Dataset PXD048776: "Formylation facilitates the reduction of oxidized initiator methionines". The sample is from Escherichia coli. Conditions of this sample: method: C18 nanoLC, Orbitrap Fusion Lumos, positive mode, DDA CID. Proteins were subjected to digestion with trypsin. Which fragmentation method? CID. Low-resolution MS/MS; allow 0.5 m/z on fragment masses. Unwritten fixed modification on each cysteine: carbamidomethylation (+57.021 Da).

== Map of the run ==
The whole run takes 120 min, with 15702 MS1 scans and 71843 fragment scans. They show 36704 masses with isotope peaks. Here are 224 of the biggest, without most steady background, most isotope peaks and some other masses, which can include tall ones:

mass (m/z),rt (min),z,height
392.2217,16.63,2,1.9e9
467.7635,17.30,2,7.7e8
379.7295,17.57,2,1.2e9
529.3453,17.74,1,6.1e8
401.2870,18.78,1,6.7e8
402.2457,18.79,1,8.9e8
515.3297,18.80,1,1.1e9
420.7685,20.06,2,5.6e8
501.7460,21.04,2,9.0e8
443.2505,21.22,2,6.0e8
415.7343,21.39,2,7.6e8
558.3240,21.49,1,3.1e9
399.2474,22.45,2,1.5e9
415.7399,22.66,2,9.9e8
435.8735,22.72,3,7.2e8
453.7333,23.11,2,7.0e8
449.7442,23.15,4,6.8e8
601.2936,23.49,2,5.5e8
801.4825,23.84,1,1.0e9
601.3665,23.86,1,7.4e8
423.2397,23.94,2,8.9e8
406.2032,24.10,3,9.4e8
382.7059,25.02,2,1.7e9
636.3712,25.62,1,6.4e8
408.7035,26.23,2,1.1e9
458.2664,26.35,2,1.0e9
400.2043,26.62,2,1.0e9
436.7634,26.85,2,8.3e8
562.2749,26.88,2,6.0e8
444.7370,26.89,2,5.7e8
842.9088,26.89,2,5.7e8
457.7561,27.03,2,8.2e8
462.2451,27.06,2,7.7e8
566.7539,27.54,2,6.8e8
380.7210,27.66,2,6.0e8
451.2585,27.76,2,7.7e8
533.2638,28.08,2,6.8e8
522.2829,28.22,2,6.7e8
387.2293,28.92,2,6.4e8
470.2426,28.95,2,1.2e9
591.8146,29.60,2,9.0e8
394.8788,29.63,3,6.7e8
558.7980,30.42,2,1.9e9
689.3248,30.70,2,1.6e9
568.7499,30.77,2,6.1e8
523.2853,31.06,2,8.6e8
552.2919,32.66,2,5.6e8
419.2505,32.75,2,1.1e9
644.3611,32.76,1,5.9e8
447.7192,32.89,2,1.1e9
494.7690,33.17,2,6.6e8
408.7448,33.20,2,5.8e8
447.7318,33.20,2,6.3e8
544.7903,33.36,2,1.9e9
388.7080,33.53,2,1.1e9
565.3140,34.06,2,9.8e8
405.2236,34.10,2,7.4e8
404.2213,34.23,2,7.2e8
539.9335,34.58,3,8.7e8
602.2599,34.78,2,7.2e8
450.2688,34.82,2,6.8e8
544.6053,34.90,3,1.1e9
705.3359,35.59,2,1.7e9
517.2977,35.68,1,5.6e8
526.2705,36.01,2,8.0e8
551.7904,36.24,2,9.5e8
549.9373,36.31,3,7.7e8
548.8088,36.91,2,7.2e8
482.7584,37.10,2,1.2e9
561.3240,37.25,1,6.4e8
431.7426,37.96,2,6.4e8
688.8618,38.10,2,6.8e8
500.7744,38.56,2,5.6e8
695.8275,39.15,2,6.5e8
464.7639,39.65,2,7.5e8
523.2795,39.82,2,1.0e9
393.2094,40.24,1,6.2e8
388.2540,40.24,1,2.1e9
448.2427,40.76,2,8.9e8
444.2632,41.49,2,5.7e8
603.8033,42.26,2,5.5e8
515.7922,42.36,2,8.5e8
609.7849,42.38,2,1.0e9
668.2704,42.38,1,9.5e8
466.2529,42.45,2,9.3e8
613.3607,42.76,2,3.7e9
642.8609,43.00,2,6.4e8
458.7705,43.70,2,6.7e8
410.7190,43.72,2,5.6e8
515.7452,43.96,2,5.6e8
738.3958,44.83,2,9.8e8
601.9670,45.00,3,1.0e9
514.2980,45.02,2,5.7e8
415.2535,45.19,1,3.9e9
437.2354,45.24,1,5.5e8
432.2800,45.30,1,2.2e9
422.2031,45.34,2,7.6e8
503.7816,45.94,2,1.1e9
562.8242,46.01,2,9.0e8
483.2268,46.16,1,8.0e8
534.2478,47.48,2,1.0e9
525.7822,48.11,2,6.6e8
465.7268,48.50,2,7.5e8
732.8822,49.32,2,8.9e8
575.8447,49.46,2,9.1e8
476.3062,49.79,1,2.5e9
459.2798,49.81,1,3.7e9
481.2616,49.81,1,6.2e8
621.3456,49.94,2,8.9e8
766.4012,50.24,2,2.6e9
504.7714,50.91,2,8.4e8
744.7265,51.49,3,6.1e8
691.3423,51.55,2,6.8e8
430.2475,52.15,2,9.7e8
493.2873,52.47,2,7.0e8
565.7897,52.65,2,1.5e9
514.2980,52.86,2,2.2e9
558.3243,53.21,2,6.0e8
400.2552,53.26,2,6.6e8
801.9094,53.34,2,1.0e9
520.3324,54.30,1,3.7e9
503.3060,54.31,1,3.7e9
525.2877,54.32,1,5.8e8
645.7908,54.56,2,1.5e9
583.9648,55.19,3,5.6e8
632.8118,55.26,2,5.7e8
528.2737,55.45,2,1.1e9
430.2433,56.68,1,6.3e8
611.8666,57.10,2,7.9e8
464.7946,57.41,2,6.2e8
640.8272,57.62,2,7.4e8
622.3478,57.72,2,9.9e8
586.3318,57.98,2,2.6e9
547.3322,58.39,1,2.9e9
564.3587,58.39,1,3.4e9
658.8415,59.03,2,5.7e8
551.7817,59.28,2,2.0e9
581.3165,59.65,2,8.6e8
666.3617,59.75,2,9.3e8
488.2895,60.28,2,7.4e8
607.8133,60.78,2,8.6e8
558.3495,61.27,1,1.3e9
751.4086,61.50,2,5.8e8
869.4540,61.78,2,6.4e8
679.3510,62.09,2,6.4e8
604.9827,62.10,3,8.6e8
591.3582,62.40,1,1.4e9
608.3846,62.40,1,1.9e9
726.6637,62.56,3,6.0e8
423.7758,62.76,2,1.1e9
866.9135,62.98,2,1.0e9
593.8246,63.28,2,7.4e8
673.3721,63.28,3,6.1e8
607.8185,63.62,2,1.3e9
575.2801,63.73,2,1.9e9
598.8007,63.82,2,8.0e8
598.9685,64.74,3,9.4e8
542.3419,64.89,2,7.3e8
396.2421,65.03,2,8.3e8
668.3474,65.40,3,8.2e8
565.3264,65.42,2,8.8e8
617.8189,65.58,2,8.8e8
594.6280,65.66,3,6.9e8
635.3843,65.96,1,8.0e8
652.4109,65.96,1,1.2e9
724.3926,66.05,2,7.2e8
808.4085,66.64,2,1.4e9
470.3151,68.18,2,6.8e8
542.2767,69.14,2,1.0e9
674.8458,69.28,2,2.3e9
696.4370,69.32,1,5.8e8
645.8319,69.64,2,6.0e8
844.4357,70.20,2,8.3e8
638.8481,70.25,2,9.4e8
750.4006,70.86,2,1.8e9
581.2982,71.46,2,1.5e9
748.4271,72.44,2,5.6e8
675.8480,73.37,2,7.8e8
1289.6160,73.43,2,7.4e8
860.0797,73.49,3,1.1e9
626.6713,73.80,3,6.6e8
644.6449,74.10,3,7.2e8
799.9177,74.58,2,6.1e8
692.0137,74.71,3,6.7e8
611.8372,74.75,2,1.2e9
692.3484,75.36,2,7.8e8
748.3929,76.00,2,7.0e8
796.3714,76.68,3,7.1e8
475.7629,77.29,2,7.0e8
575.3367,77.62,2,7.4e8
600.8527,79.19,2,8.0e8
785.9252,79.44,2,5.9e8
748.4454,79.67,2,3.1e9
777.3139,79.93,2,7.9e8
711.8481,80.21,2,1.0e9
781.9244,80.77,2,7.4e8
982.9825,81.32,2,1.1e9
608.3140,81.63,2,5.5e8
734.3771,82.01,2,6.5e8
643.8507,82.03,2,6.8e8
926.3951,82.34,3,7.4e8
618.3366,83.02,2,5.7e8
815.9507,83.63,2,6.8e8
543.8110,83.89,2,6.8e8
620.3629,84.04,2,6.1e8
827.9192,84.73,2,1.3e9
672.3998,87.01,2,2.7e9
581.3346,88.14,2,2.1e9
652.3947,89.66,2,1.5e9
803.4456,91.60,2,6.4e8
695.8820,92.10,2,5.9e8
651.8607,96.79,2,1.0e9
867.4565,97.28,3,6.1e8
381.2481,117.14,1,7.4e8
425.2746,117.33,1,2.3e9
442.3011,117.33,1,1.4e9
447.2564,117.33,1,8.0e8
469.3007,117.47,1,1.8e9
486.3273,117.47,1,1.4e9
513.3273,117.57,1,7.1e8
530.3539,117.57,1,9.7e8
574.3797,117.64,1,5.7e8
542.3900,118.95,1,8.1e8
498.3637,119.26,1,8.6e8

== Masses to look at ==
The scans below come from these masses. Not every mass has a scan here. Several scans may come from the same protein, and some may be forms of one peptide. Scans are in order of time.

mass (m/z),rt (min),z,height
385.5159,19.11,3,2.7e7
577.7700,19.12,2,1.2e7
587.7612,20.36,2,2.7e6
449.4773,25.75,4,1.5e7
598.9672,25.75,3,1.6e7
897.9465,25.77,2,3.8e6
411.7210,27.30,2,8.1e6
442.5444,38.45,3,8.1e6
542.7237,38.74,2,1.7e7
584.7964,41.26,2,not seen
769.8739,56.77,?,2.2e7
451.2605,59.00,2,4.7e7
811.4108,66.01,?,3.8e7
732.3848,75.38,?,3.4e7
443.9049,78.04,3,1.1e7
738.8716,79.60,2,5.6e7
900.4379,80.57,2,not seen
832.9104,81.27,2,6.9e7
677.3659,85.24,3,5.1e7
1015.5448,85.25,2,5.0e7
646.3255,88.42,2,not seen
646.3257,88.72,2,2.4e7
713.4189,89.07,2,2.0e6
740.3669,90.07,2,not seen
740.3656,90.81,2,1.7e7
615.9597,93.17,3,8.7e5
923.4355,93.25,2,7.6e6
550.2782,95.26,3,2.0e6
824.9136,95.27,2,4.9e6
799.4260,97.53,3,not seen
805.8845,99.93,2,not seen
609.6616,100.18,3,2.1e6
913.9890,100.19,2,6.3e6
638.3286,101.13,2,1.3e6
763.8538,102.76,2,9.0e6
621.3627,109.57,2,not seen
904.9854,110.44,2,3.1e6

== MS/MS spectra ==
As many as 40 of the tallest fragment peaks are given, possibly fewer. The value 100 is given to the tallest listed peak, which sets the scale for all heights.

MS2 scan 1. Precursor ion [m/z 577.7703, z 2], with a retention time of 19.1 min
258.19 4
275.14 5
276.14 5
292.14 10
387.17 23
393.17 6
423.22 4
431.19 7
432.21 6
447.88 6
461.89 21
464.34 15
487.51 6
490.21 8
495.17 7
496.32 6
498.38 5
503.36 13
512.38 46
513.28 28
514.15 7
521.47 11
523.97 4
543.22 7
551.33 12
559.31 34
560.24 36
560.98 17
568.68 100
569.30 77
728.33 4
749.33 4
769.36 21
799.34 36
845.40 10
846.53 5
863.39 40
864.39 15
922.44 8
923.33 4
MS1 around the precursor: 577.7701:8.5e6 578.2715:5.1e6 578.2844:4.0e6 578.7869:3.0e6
Best match: YQGGHNAGHTL, 99%
Protein: Adenylosuccinate synthetase (purA, P0A7D6)
Peak labels: 275.14 [b2-17]; 292.14 [b2]; 461.89 [b9^2]; 498.38 [y5]; 512.38 [b10^2]; 543.22 [b5]; 568.68 [p-18^2]; 728.33 [b7]; 749.33 [y7]; 845.40 [y9-18]; 863.39 [y9]; 864.39 [y9 13C]; 922.44 [b9]; 923.33 [b9 13C]

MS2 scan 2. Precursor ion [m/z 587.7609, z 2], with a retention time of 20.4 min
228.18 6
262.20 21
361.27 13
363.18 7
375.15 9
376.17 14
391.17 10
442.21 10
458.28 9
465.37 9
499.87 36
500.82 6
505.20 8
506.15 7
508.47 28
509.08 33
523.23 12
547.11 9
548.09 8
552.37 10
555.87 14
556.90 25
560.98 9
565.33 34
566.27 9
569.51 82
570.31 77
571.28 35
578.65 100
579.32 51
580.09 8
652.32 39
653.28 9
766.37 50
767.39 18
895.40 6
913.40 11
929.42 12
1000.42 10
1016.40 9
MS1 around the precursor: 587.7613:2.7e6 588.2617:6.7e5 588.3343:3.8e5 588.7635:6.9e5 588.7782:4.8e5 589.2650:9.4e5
Best match: GTSYNSGM[Oxidation]VSR, 99%
Protein: Glutamine--fructose-6-phosphate aminotransferase [isomerizing] (glmS, Q8XEG2)
Peak labels: 228.18 [b3-18]; 262.20 [y2]; 361.27 [y3]; 391.17 [b4-18]; 465.37 [y8^2]; 499.87 [y9-18^2]; 505.20 [b5-18]; 509.08 [y9^2]; 523.23 [b5]; 565.33 [y5]; 566.27 [y5 13C]; 578.65 [p-18^2]; 652.32 [y6]; 653.28 [y6 13C]; 766.37 [y7]; 767.39 [y7 13C]; 895.40 [b9-18]; 913.40 [b9]; 929.42 [y8]; 1000.42 [b10]; 1016.40 [y9]

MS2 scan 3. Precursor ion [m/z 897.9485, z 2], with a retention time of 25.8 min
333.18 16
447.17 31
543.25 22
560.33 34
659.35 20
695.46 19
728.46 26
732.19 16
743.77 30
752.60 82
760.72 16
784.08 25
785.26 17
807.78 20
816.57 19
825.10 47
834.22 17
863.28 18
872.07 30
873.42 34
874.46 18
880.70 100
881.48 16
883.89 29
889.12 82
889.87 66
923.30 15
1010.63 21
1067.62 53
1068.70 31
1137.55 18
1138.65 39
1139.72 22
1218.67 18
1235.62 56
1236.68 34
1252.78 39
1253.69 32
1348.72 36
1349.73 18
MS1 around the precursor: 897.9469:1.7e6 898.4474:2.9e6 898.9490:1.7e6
Against scan 1, this peptide measures about 640.36 Da heavier. Shared peaks include that scan's b5 and b7. Moved by the same mass: scan 1's y5 to 1138.65 (y11 here).
Best match: YQGGHNAGHTLVINGEK, 99%
Protein: Adenylosuccinate synthetase (purA, P0A7D6)
Peak labels: 333.18 [y3]; 447.17 [y4]; 543.25 [b5]; 560.33 [y5]; 659.35 [y6]; 695.46 [y13^2]; 728.46 [b7]; 732.19 [b14^2]; 752.60 [y15^2]; 816.57 [y16^2]; 825.10 [b16^2]; 873.42 [y8]; 874.46 [y8 13C]; 889.12 [p-18^2]; 1010.63 [y9]; 1067.62 [y10]; 1068.70 [y10 13C]; 1138.65 [y11]; 1139.72 [y11 13C]; 1218.67 [b12-17]; 1235.62 [b12]; 1236.68 [b12 13C]; 1252.78 [y12]; 1253.69 [y12 13C]; 1348.72 [b13]; 1349.73 [b13 13C]

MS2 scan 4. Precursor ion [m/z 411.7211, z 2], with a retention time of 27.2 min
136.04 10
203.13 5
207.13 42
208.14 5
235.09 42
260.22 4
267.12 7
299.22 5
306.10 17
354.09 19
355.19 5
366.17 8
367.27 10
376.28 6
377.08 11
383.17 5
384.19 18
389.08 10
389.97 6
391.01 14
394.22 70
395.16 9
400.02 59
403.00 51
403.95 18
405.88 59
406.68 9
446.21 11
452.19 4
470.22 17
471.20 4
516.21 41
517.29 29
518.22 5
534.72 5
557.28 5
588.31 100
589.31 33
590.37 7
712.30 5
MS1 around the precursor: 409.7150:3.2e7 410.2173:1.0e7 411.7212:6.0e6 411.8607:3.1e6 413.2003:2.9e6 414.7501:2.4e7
Best match: AYAAGELK, 99%
Protein: Glutamine--fructose-6-phosphate aminotransferase [isomerizing] (glmS, Q8XEG2)
Peak labels: 136.04 [Y immonium]; 207.13 [a2]; 235.09 [b2]; 260.22 [y2]; 306.10 [b3]; 367.27 [y7-18^2]; 376.28 [y7^2]; 377.08 [b4]; 389.08 [y3]; 403.00 [p-18^2]; 446.21 [y4]; 517.29 [y5]; 518.22 [y5 13C]; 588.31 [y6]; 589.31 [y6 13C]

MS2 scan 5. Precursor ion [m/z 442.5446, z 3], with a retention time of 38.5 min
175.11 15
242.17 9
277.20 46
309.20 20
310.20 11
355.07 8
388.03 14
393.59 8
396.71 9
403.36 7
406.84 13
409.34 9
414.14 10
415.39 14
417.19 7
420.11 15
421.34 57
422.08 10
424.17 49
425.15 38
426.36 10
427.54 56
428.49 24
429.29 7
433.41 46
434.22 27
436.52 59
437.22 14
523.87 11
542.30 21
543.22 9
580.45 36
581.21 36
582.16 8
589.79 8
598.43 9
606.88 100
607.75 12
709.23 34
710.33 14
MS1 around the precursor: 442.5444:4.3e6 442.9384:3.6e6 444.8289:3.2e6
Best match: LKEVM[Oxidation]EYHNF, 99%
Protein: Adenylosuccinate synthetase (purA, P0A7D6)
Peak labels: 242.17 [b2]; 309.20 [b5^2]; 355.07 [y5^2]; 417.19 [y3]; 436.52 [p-18^3]; 523.87 [b8^2]; 580.45 [y4]; 581.21 [b9^2]; 606.88 [y9^2]; 709.23 [y5]; 710.33 [y5 13C]

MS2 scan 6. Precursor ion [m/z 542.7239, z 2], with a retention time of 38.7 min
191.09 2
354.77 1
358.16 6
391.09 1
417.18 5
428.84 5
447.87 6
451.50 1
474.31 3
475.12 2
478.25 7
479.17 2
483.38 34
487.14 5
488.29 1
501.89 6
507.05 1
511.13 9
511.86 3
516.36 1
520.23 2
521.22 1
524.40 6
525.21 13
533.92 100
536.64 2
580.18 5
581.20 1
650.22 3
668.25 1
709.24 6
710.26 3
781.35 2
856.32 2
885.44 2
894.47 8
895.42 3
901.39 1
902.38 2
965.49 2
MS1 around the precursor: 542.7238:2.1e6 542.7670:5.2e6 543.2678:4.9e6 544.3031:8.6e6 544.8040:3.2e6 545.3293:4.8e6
Relative to scan 5, this peptide measures about 241.18 Da lighter. Shared peaks include scan 5's y3, y4 and y5.
Best match: EVM[Oxidation]EYHNF, 99%
Protein: Adenylosuccinate synthetase (purA, P0A7D6)
Peak labels: 358.16 [b3-18]; 417.18 [y3]; 428.84 [y6^2]; 478.25 [y7^2]; 487.14 [b4-18]; 488.29 [b4-18 13C]; 533.92 [p-18^2]; 580.18 [y4]; 581.20 [y4 13C]; 650.22 [b5-18]; 709.24 [y5]; 710.26 [y5 13C]; 856.32 [y6]

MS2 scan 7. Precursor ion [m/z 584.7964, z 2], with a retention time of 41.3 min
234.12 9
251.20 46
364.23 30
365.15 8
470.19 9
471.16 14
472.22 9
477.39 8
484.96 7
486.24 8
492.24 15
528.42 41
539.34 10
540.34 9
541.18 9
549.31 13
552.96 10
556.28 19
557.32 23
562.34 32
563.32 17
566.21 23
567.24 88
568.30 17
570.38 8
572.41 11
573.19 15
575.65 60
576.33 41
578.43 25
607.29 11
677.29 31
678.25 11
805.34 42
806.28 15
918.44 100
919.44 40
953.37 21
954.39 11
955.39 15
Best match: LHLQN[Deamidated]GGSWR, 95%
Protein: D-mannonate oxidoreductase (uxuB, P39160)
Peak labels: 234.12 [b2-17]; 251.20 [b2]; 364.23 [b3]; 365.15 [b3 13C]; 492.24 [b4]; 528.42 [y9^2]; 562.34 [y5]; 575.65 [p-18^2]; 607.29 [b5]; 677.29 [y6]; 678.25 [y6 13C]; 805.34 [y7]; 806.28 [y7 13C]; 918.44 [y8]; 919.44 [y8 13C]

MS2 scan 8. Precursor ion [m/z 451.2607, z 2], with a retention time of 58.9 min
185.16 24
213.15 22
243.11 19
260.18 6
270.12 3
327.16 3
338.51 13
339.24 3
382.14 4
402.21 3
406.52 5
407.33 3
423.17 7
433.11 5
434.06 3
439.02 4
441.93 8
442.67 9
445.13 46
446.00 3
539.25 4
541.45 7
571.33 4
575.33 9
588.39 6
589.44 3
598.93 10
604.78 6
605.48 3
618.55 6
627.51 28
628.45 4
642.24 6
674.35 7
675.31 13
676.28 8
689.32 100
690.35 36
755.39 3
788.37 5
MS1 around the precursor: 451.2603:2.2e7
Best match: LVNWELK, 98%
Protein: Glutamine--fructose-6-phosphate aminotransferase [isomerizing] (glmS, Q8XEG2)
Peak labels: 185.16 [a2]; 213.15 [b2]; 243.11 [y2-17]; 260.18 [y2]; 327.16 [b3]; 575.33 [y4]; 642.24 [b5]; 689.32 [y5]; 690.35 [y5 13C]; 755.39 [b6]; 788.37 [y6]

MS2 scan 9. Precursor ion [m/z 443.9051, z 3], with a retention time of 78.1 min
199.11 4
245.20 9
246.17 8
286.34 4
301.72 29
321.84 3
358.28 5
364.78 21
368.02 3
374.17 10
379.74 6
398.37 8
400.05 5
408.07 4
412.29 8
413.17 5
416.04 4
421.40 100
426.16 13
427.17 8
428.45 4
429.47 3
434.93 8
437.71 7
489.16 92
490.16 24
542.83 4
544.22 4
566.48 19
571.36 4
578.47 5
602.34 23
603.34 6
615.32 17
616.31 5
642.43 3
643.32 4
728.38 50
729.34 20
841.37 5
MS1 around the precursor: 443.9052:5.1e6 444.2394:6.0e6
Best match: VVDVSDLLDQAR, 99%
Protein: Adenylosuccinate synthetase (purA, P0A7D6)
Peak labels: 199.11 [b2]; 245.20 [y4^2]; 301.72 [y5^2]; 358.28 [y6^2]; 364.78 [b7^2]; 374.17 [y3]; 412.29 [b8-18^2]; 421.40 [b8^2]; 489.16 [y4]; 490.16 [y4 13C]; 542.83 [b10^2]; 566.48 [y10^2]; 578.47 [b11^2]; 602.34 [y5]; 603.34 [y5 13C]; 615.32 [b6]; 616.31 [b6 13C]; 728.38 [b7]; 729.34 [b7 13C]; 841.37 [b8]

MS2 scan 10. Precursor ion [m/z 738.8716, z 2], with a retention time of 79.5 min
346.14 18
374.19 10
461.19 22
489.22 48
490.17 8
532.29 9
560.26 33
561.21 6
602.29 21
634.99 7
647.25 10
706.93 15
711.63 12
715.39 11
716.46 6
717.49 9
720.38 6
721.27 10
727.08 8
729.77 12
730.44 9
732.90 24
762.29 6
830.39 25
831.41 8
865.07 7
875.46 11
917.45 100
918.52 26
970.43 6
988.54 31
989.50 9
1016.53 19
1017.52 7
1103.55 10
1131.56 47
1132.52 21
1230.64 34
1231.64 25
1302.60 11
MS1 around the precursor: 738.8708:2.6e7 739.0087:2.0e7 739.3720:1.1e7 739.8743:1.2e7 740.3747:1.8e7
Against scan 9, this peptide measures about 147.04 Da heavier. Shared peaks include that scan's y3, y4 and y5. Shifted by that mass: that scan's b2 to 346.14 (b3 here), b6 to 762.29 (b7 here), b7 to 875.46 (b8 here), b8 to 988.54 (b9 here).
Best match: M[Oxidation]VVDVSDLLDQAR, 99%
Protein: Adenylosuccinate synthetase (purA, P0A7D6)
Peak labels: 346.14 [b3]; 374.19 [y3]; 461.19 [b4]; 489.22 [y4]; 490.17 [y4 13C]; 532.29 [a5]; 560.26 [b5]; 561.21 [b5 13C]; 602.29 [y5]; 647.25 [b6]; 715.39 [y6]; 716.46 [y6 13C]; 729.77 [p-18^2]; 762.29 [b7]; 830.39 [y7]; 831.41 [y7 13C]; 875.46 [b8]; 917.45 [y8]; 918.52 [y8 13C]; 970.43 [b9-18]; 988.54 [b9]; 989.50 [b9 13C]; 1016.53 [y9]; 1017.52 [y9 13C]; 1103.55 [b10]; 1131.56 [y10]; 1132.52 [y10 13C]; 1230.64 [y11]; 1302.60 [b12]

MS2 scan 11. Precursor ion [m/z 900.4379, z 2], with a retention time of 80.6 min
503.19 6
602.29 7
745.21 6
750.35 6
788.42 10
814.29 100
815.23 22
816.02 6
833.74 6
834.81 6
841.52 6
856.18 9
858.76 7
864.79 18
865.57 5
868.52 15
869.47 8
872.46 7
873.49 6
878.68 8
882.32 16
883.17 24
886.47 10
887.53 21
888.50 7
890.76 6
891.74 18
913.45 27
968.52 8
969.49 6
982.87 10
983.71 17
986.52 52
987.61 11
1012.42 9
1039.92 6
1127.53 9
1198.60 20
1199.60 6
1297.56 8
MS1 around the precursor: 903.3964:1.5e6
Best match: VGAQFVADVVPFEM[Oxidation]M[Oxidation]K, 90%
Protein: D-mannonate oxidoreductase (uxuB, P39160)
Peak labels: 503.19 [b5]; 602.29 [b6]; 788.42 [b8]; 814.29 [y6]; 815.23 [y6 13C]; 887.53 [b9]; 888.50 [b9 13C]; 891.74 [p-18^2]; 913.45 [y7]; 968.52 [b10-18]; 986.52 [b10]; 987.61 [b10 13C]; 1012.42 [y8]; 1127.53 [y9]; 1198.60 [y10]; 1199.60 [y10 13C]; 1297.56 [y11]

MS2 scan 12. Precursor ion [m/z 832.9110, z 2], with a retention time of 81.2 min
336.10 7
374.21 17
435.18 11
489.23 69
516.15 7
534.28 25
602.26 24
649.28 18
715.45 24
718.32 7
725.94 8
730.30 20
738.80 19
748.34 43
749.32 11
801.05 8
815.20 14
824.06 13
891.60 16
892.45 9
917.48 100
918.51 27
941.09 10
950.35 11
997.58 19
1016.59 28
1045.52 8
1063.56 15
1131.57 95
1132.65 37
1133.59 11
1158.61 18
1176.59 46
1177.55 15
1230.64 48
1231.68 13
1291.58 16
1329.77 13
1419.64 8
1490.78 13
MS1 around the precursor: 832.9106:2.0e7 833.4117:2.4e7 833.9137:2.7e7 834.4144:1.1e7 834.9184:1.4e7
Relative to scan 10, this peptide measures about 188.08 Da heavier. Recurring here: scan 10's y3, y4, y5, y6, y8, y9, y10 and y11. Moved by the same mass: scan 10's b3 to 534.28 (b5 here), b4 to 649.28 (b6 here), b5 to 748.34 (b7 here), b7 to 950.35 (b9 here), b8 to 1063.56 (b10 here).
Best match: TSM[Oxidation]VVDVSDLLDQAR, 99%
Protein: Adenylosuccinate synthetase (purA, P0A7D6)
Peak labels: 336.10 [b3]; 374.21 [y3]; 435.18 [b4]; 489.23 [y4]; 516.15 [b5-18]; 534.28 [b5]; 602.26 [y5]; 649.28 [b6]; 715.45 [y6]; 730.30 [b7-18]; 738.80 [y13^2]; 748.34 [b7]; 749.32 [b7 13C]; 824.06 [p-18^2]; 917.48 [y8]; 918.51 [y8 13C]; 950.35 [b9]; 1016.59 [y9]; 1045.52 [b10-18]; 1063.56 [b10]; 1131.57 [y10]; 1132.65 [y10 13C]; 1158.61 [b11-18]; 1176.59 [b11]; 1177.55 [b11 13C]; 1230.64 [y11]; 1231.68 [y11 13C]; 1291.58 [b12]; 1329.77 [y12]; 1419.64 [b13]; 1490.78 [b14]

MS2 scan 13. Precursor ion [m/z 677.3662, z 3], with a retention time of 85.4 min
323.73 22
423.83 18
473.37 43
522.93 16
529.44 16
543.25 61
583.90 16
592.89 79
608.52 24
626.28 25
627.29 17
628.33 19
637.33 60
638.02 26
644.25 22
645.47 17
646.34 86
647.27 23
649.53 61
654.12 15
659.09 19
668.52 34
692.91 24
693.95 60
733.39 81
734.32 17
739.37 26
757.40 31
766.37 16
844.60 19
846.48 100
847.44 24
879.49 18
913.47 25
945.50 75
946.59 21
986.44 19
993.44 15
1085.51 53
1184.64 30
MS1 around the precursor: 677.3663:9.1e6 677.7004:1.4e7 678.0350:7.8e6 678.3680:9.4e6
Best match: ENVTSIIGN[Deamidated]GVVLSPAALM[Oxidation]K, 85%; something else, 15%
Protein: Adenylosuccinate synthetase (purA, P0A7D6)
Peak labels: 323.73 [y6^2]; 423.83 [y8^2]; 473.37 [y9^2]; 522.93 [y10^2]; 543.25 [b11^2]; 583.90 [b12-18^2]; 592.89 [b12^2]; 626.28 [b6-18]; 628.33 [y6-18 or y13-18^2]; 637.33 [y13^2]; 644.25 [b6]; 646.34 [y6]; 647.27 [y6 13C]; 649.53 [b13^2]; 692.91 [b14^2]; 693.95 [y14^2]; 733.39 [y7]; 734.32 [y7 13C]; 739.37 [b7-18]; 757.40 [b7]; 844.60 [y17^2]; 846.48 [y8]; 847.44 [y8 13C]; 945.50 [y9]; 946.59 [y9 13C]; 986.44 [b10]; 1085.51 [b11]; 1184.64 [b12]

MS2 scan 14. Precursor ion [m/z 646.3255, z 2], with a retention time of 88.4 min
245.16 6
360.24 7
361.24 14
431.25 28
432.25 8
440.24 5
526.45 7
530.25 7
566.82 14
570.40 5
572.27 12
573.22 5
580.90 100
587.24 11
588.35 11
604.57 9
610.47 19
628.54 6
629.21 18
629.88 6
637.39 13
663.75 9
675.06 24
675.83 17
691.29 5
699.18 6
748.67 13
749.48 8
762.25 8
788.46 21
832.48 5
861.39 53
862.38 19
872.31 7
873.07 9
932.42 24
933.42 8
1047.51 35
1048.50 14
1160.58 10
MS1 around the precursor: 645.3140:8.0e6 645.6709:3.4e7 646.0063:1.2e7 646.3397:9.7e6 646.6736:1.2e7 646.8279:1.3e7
Best match: VLDDTM[Oxidation]AVADIL, 99%
Protein: Adenylosuccinate synthetase (purA, P0A7D6)
Peak labels: 245.16 [y2]; 360.24 [y3]; 431.25 [y4]; 432.25 [y4 13C]; 526.45 [b5-18]; 530.25 [y5]; 637.39 [p-18^2]; 691.29 [b6]; 762.25 [b7]; 861.39 [b8]; 862.38 [b8 13C]; 932.42 [b9]; 933.42 [b9 13C]; 1047.51 [b10]; 1048.50 [b10 13C]; 1160.58 [b11]

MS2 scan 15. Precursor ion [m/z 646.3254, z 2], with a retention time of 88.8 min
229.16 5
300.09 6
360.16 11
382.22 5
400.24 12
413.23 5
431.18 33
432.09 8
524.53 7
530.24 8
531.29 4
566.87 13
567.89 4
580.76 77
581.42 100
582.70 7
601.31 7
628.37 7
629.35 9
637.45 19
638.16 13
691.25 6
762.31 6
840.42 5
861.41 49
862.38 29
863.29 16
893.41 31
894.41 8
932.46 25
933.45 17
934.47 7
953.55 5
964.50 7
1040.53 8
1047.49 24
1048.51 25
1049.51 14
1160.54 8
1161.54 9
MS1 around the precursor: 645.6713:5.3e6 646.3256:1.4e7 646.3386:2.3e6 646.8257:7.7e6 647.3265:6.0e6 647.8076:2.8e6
Same precursor as scan 14 and at about the same time. Recurring here: that scan's b7, b8, b9, b10, b11, y3, y4 and y5.
Best match: VLDDTM[Oxidation]AVADIL, 99%
Protein: Adenylosuccinate synthetase (purA, P0A7D6)
Peak labels: 300.09 [a3]; 360.16 [y3]; 413.23 [y4-18]; 431.18 [y4]; 432.09 [y4 13C]; 530.24 [y5]; 601.31 [y6]; 637.45 [p-18^2]; 638.16 [p-17^2]; 691.25 [b6]; 762.31 [b7]; 861.41 [b8]; 862.38 [b8 13C]; 932.46 [b9]; 933.45 [b9 13C]; 964.50 [y9]; 1047.49 [b10]; 1160.54 [b11]

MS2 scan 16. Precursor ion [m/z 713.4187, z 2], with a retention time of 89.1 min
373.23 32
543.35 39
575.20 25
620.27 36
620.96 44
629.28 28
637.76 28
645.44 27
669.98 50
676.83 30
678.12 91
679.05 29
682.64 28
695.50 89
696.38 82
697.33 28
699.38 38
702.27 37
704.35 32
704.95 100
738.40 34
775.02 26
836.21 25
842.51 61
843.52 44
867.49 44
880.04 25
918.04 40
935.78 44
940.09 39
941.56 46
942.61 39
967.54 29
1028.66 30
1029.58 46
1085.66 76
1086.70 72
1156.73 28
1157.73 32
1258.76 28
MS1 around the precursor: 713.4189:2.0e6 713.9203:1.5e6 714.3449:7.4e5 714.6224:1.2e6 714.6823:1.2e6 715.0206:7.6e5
Best match: APTAGSVDLAGILLK, 99%
Protein: NADH-quinone oxidoreductase subunit M (nuoM, P0AFE9)
Peak labels: 373.23 [y3]; 543.35 [y5]; 629.28 [y13^2]; 678.12 [y14^2]; 699.38 [b8]; 704.35 [p-18^2]; 842.51 [y8]; 941.56 [y9]; 1028.66 [y10]; 1085.66 [y11]; 1156.73 [y12]

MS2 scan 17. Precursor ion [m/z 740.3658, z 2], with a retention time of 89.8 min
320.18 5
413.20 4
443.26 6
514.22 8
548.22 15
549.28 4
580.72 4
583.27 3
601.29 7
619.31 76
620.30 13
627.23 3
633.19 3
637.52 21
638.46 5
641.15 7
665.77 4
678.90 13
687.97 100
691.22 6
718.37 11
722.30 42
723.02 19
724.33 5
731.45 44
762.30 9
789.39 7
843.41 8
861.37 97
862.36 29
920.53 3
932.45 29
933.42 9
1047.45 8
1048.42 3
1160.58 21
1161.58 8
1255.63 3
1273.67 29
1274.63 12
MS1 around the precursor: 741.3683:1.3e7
Against scan 14, the neutral mass is about 188.08 Da heavier. The peaks in common include that scan's b6, b7, b8, b9, b10 and b11. Shifted by that mass: that scan's y3 to 548.22 (y5 here), y4 to 619.31 (y6 here), y5 to 718.37 (y7 here).
Best match: VLDDTM[Oxidation]AVADILTS, 99%
Protein: Adenylosuccinate synthetase (purA, P0A7D6)
Peak labels: 320.18 [y3]; 443.26 [b4]; 548.22 [y5]; 549.28 [y5 13C]; 601.29 [y6-18]; 619.31 [y6]; 620.30 [y6 13C]; 691.22 [b6]; 718.37 [y7]; 731.45 [p-18^2]; 762.30 [b7]; 789.39 [y8]; 843.41 [b8-18]; 861.37 [b8]; 862.36 [b8 13C]; 932.45 [b9]; 933.42 [b9 13C]; 1047.45 [b10]; 1048.42 [b10 13C]; 1160.58 [b11]; 1161.58 [b11 13C]; 1255.63 [b12-18]; 1273.67 [b12]; 1274.63 [b12 13C]

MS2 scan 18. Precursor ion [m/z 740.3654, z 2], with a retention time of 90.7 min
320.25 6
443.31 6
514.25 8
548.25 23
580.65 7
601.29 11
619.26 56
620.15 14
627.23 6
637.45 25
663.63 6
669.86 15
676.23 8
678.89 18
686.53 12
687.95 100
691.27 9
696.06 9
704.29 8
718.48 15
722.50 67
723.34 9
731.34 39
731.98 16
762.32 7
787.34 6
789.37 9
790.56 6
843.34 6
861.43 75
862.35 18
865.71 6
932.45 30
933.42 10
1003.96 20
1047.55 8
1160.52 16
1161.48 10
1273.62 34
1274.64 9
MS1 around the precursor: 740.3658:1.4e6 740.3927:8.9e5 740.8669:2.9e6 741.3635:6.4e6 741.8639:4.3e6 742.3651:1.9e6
The same precursor as scan 17. The peaks in common include scan 17's b10, b11, b12, y3, y5, y6, y7 and y8.
Best match: VLDDTM[Oxidation]AVADILTS, 99%
Protein: Adenylosuccinate synthetase (purA, P0A7D6)
Peak labels: 320.25 [y3]; 443.31 [b4]; 548.25 [y5]; 601.29 [y6-18]; 619.26 [y6]; 620.15 [y6 13C]; 691.27 [b6]; 718.48 [y7]; 731.34 [p-18^2]; 762.32 [b7]; 789.37 [y8]; 790.56 [y8 13C]; 843.34 [b8-18]; 861.43 [b8]; 862.35 [b8 13C]; 932.45 [b9]; 933.42 [b9 13C]; 1047.55 [b10]; 1160.52 [b11]; 1161.48 [b11 13C]; 1273.62 [b12]; 1274.64 [b12 13C]

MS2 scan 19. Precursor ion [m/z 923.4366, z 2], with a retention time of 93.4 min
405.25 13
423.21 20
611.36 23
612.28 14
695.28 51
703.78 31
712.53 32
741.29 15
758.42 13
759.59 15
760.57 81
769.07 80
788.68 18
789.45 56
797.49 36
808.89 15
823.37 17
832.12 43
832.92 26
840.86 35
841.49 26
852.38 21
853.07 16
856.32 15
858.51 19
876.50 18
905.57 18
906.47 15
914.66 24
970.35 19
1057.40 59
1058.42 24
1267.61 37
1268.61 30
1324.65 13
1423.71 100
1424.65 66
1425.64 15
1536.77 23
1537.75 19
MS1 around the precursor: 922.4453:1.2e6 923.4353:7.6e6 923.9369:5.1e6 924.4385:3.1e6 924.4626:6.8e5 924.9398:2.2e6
Best match: YRYEEDNSPLGVIGSF, 99%
Protein: Outer membrane protein X (ompX, P0A919)
Peak labels: 405.25 [y4-18]; 423.21 [y4]; 612.28 [b4]; 712.53 [b12^2]; 741.29 [b5]; 769.07 [b13^2]; 789.45 [y8]; 797.49 [b14^2]; 840.86 [b15^2]; 856.32 [b6]; 858.51 [y9-18]; 876.50 [y9]; 914.66 [p-18^2]; 970.35 [b7]; 1057.40 [b8]; 1058.42 [b8 13C]; 1267.61 [b10]; 1268.61 [b10 13C]; 1324.65 [b11]; 1423.71 [b12]; 1424.65 [b12 13C]; 1536.77 [b13]; 1537.75 [b13 13C]

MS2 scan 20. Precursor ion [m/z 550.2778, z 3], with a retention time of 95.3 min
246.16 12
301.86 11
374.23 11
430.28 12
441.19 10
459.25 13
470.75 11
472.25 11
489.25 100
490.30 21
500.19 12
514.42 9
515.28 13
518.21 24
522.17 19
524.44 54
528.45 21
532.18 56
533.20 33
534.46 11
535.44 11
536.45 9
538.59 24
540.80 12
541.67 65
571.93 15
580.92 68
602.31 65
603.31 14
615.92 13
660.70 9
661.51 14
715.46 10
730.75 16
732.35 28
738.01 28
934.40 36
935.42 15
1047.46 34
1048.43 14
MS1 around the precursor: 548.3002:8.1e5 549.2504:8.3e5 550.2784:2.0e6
Compared with scan 12, the neutral mass is about 16.00 Da lighter. Recurring here: scan 12's y3, y4, y5 and y6. Shifted by that mass, divided by the ion's charge: scan 12's b5 to 518.21, b7 to 732.35, b9 to 934.40, b10 to 1047.46, y13^2 to 730.75.
Best match: TSMVVDVSDLLDQAR, 99%
Protein: Adenylosuccinate synthetase (purA, P0A7D6)
Peak labels: 246.16 [y2]; 301.86 [y5^2]; 374.23 [y3]; 459.25 [y8^2]; 472.25 [y4-17]; 489.25 [y4]; 515.28 [b10-18^2]; 518.21 [b5]; 524.44 [b10^2]; 571.93 [b11-18^2]; 580.92 [b11^2]; 602.31 [y5]; 603.31 [y5 13C]; 615.92 [y11^2]; 715.46 [y6]; 730.75 [y13^2]; 732.35 [b7]; 738.01 [b14^2]; 934.40 [b9]; 935.42 [b9 13C]; 1047.46 [b10]; 1048.43 [b10 13C]

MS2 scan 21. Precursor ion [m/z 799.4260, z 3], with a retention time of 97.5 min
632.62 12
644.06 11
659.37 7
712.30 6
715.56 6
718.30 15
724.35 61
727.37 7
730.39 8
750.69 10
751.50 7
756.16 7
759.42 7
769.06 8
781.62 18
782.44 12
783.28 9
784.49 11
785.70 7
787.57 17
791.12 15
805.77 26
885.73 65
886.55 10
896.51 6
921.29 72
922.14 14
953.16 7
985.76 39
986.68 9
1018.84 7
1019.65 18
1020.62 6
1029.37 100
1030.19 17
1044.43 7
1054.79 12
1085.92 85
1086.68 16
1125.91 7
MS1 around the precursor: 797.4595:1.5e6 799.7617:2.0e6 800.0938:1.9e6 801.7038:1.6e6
Best match: LLLSEACPLILDYHVALDNAR, 90%
Protein: Adenylosuccinate synthetase (purA, P0A7D6)
Peak labels: 644.06 [y11^2]; 659.37 [y6]; 724.35 [y19^3]; 759.42 [a7]; 787.57 [b7]; 805.77 [y14^2]; 885.73 [y15^2]; 921.29 [y16^2]; 985.76 [y17^2]; 1029.37 [y18^2]; 1085.92 [y19^2]

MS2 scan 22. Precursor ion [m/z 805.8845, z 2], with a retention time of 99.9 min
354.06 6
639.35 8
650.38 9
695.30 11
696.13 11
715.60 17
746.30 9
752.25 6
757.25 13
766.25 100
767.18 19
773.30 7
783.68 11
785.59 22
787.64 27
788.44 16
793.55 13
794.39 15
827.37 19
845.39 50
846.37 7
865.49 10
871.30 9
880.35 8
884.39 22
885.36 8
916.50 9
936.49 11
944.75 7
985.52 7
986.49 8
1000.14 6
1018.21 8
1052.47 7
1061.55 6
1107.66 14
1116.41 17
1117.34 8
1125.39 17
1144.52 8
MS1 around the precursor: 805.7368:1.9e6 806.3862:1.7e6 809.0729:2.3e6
Best match: VLDDTMAVADILTSM[Oxidation], 90%
Protein: Adenylosuccinate synthetase (purA, P0A7D6)
Peak labels: 354.06 [y3]; 695.30 [y6]; 746.30 [b7]; 766.25 [y7]; 767.18 [y7 13C]; 827.37 [b8-18]; 845.39 [b8]; 846.37 [b8 13C]; 865.49 [y8]; 916.50 [b9]; 936.49 [y9]; 1144.52 [b11]

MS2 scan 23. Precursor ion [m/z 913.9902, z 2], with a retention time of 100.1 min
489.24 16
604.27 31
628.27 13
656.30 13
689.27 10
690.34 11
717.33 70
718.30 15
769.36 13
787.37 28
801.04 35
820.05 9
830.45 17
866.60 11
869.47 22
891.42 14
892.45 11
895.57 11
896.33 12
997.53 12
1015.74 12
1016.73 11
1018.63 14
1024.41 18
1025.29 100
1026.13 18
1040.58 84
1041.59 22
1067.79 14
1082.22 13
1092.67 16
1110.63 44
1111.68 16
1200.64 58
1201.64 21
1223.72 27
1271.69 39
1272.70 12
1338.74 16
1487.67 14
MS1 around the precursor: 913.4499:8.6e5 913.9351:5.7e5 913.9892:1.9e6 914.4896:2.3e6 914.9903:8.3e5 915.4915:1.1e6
Best match: LLLSEACPLILDYHVA, 99%
Protein: Adenylosuccinate synthetase (purA, P0A7D6)
Peak labels: 489.24 [y4]; 604.27 [y5]; 717.33 [y6]; 718.30 [y6 13C]; 769.36 [b7-18]; 787.37 [b7]; 801.04 [y14^2]; 820.05 [b14^2]; 830.45 [y7]; 869.47 [b15^2]; 997.53 [b9]; 1040.58 [y9]; 1041.59 [y9 13C]; 1092.67 [b10-18]; 1110.63 [b10]; 1111.68 [b10 13C]; 1200.64 [y10]; 1201.64 [y10 13C]; 1223.72 [b11]; 1271.69 [y11]; 1272.70 [y11 13C]; 1338.74 [b12]; 1487.67 [y13]

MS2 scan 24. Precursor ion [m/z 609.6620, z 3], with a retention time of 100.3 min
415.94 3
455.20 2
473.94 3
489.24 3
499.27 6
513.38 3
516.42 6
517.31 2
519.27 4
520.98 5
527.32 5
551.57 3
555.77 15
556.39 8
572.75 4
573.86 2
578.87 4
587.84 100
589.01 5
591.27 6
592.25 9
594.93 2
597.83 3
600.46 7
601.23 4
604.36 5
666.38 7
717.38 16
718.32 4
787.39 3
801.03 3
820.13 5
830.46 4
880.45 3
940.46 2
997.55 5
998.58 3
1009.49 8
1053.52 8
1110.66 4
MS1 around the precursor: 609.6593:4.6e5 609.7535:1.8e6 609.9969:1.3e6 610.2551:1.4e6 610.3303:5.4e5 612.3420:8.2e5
Same neutral mass as scan 23, in a different charge state and at about the same time. Recurring here: that scan's b9, b10, b14^2, y4, y5, y6, y7 and y14^2.
Best match: LLLSEACPLILDYHVA, 99%
Protein: Adenylosuccinate synthetase (purA, P0A7D6)
Peak labels: 489.24 [y4]; 499.27 [b9^2]; 520.98 [y9^2]; 555.77 [b10^2]; 556.39 [b5]; 592.25 [y10-18^2]; 604.36 [y5]; 717.38 [y6]; 718.32 [y6 13C]; 787.39 [b7]; 801.03 [y14^2]; 820.13 [b14^2]; 830.46 [y7]; 997.55 [b9]; 998.58 [b9 13C]; 1110.66 [b10]

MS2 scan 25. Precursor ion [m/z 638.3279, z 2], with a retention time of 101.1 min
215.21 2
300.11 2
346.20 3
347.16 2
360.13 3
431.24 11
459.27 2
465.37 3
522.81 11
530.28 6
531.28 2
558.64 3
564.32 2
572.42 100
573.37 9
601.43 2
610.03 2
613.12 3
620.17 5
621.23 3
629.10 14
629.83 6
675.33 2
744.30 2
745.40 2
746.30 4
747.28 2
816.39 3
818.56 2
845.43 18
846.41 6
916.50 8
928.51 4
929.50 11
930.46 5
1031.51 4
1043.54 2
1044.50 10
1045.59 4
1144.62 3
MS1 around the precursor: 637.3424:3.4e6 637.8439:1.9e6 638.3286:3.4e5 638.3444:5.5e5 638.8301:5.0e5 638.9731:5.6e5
Relative to scan 15, this peptide measures about 15.99 Da lighter. Shared peaks include scan 15's y3, y4, y5 and y6. Shifted by that mass: scan 15's b6 to 675.33, b7 to 746.30, b8 to 845.43, b9 to 916.50, b10 to 1031.51.
Best match: VLDDTMAVADIL, 99%
Protein: Adenylosuccinate synthetase (purA, P0A7D6)
Peak labels: 300.11 [a3]; 360.13 [y3]; 431.24 [y4]; 530.28 [y5]; 531.28 [y5 13C]; 601.43 [y6]; 629.10 [p-18^2]; 675.33 [b6]; 746.30 [b7]; 747.28 [b7 13C]; 845.43 [b8]; 846.41 [b8 13C]; 916.50 [b9]; 1031.51 [b10]; 1144.62 [b11]

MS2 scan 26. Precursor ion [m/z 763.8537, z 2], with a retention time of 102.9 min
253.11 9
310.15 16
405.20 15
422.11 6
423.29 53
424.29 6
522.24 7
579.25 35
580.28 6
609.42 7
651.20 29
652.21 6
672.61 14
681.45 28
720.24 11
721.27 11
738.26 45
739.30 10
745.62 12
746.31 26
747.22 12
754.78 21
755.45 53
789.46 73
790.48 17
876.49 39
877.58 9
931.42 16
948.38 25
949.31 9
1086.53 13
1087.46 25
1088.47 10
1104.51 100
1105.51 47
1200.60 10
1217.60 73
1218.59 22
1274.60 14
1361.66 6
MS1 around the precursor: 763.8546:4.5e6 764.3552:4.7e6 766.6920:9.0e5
Compared with scan 19, this peptide measures about 319.17 Da lighter. Recurring here: scan 19's y4, y8 and y9. Moved by the same mass: scan 19's b5 to 422.11 (b3 here), b7 to 651.20 (b5 here), b8 to 738.26 (b6 here), b10 to 948.38 (b8 here), b12 to 1104.51 (b10 here).
Best match: YEEDNSPLGVIGSF, 99%
Protein: Outer membrane protein X (ompX, P0A919)
Peak labels: 253.11 [y2]; 310.15 [y3]; 405.20 [y4-18]; 422.11 [b3]; 423.29 [y4]; 424.29 [y4 13C]; 522.24 [y5]; 579.25 [y6]; 580.28 [y6 13C]; 651.20 [b5]; 652.21 [b5 13C]; 720.24 [b6-18]; 721.27 [b6-17]; 738.26 [b6]; 739.30 [b6 13C]; 754.78 [p-18^2]; 789.46 [y8]; 790.48 [y8 13C]; 876.49 [y9]; 877.58 [y9 13C]; 931.42 [b8-17]; 948.38 [b8]; 949.31 [b8 13C]; 1086.53 [b10-18]; 1087.46 [b10-17]; 1088.47 [b10-17 13C]; 1104.51 [b10]; 1105.51 [y11]; 1200.60 [b11-17]; 1217.60 [b11]; 1218.59 [b11 13C]; 1274.60 [b12]; 1361.66 [b13]

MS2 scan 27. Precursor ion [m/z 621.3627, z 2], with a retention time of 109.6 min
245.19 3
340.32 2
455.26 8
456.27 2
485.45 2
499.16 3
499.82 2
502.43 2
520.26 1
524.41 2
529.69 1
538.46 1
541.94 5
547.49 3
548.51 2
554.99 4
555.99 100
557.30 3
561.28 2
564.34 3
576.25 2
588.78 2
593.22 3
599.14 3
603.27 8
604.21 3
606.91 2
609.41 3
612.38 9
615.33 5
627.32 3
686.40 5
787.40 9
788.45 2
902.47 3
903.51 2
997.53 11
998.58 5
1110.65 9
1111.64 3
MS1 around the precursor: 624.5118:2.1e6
Against scan 24, the neutral mass is about 585.25 Da lighter. Recurring here: scan 24's b7, b9 and b10. Moved by the same mass: scan 24's y7 to 245.19 (y2 here).
Best match: LLLSEACPLIL, 99%
Protein: Adenylosuccinate synthetase (purA, P0A7D6)
Peak labels: 245.19 [y2]; 455.26 [y4]; 456.27 [y4 13C]; 555.99 [y10-18^2 or b10^2]; 609.41 [b6-18]; 612.38 [p-18^2]; 615.33 [y5]; 627.32 [b6]; 686.40 [y6]; 787.40 [b7]; 788.45 [b7 13C]; 902.47 [y8]; 903.51 [y8 13C]; 997.53 [b9]; 998.58 [b9 13C]; 1110.65 [b10]; 1111.64 [b10 13C]

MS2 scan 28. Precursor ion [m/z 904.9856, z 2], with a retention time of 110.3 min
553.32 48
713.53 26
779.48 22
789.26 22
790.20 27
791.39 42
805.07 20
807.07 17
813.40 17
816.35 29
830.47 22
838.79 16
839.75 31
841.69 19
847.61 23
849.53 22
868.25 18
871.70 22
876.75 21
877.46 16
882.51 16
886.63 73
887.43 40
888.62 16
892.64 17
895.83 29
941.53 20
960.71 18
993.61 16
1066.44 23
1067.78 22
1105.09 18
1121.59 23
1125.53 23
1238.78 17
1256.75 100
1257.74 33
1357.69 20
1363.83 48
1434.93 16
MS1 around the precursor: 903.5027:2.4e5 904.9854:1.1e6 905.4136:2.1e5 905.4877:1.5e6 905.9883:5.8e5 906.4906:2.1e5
Best match: IVPAATPETLQEIADQL, 90%
Protein: D-mannonate oxidoreductase (uxuB, P39160)
Peak labels: 553.32 [b6]; 779.48 [b8]; 816.35 [y7]; 895.83 [p-18^2]; 993.61 [b10]; 1121.59 [b11]; 1256.75 [y11]; 1257.74 [y11 13C]; 1357.69 [y12]; 1363.83 [b13]; 1434.93 [b14]

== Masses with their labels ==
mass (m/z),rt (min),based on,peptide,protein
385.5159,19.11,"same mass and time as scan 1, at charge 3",YQGGHNAGHTL,purA
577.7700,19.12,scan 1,YQGGHNAGHTL,purA
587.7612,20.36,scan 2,GTSYNSGM[Oxidation]VSR,glmS
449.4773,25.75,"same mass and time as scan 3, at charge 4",YQGGHNAGHTLVINGEK,purA
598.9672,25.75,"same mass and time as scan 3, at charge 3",YQGGHNAGHTLVINGEK,purA
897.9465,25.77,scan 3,YQGGHNAGHTLVINGEK,purA
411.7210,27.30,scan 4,AYAAGELK,glmS
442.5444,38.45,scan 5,LKEVM[Oxidation]EYHNF,purA
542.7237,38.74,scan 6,EVM[Oxidation]EYHNF,purA
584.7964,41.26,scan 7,LHLQN[Deamidated]GGSWR,uxuB
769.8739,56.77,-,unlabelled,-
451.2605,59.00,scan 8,LVNWELK,glmS
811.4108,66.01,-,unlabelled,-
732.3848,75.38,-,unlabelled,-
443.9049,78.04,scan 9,VVDVSDLLDQAR,purA
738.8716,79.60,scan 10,M[Oxidation]VVDVSDLLDQAR,purA
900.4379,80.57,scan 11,VGAQFVADVVPFEM[Oxidation]M[Oxidation]K,uxuB
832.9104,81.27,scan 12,TSM[Oxidation]VVDVSDLLDQAR,purA
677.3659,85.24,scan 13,ENVTSIIGN[Deamidated]GVVLSPAALM[Oxidation]K,purA
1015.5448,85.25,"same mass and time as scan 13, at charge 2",ENVTSIIGN[Deamidated]GVVLSPAALM[Oxidation]K,purA
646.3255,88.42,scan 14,VLDDTM[Oxidation]AVADIL,purA
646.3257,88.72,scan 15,VLDDTM[Oxidation]AVADIL,purA
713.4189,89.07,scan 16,APTAGSVDLAGILLK,nuoM
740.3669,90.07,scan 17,VLDDTM[Oxidation]AVADILTS,purA
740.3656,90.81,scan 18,VLDDTM[Oxidation]AVADILTS,purA
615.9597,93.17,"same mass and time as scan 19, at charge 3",YRYEEDNSPLGVIGSF,ompX
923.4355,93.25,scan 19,YRYEEDNSPLGVIGSF,ompX
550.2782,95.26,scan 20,TSMVVDVSDLLDQAR,purA
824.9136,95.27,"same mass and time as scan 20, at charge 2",TSMVVDVSDLLDQAR,purA
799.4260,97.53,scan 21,LLLSEACPLILDYHVALDNAR,purA
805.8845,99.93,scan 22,VLDDTMAVADILTSM[Oxidation],purA
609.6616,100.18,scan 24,LLLSEACPLILDYHVA,purA
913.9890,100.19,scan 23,LLLSEACPLILDYHVA,purA
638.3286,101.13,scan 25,VLDDTMAVADIL,purA
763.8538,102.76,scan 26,YEEDNSPLGVIGSF,ompX
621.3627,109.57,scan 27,LLLSEACPLIL,purA
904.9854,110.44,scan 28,IVPAATPETLQEIADQL,uxuB

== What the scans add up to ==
- Scans 1, 3, 5, 6, 9, 10, 12, 13, 14, 15, 17, 18, 20, 21, 22, 23, 24, 25 and 27: 14 peptides of Adenylosuccinate synthetase (purA, P0A7D6). These scans cover residues 34-50, 63-82, 98-118, 162-171 and 187-213 of its 432 residues.
- Scans 2, 4 and 8: 3 peptides of Glutamine--fructose-6-phosphate aminotransferase [isomerizing] (glmS, Q8XEG2). These scans cover residues 131-137, 302-312 and 497-504 of its 609 residues.
- Scans 7, 11 and 28: 3 peptides of D-mannonate oxidoreductase (uxuB, P39160). These scans cover residues 228-244, 276-291 and 388-397 of its 486 residues.
- Scans 19 and 26: 2 peptides of Outer membrane protein X (ompX, P0A919). These scans cover residues 51-66 of its 171 residues.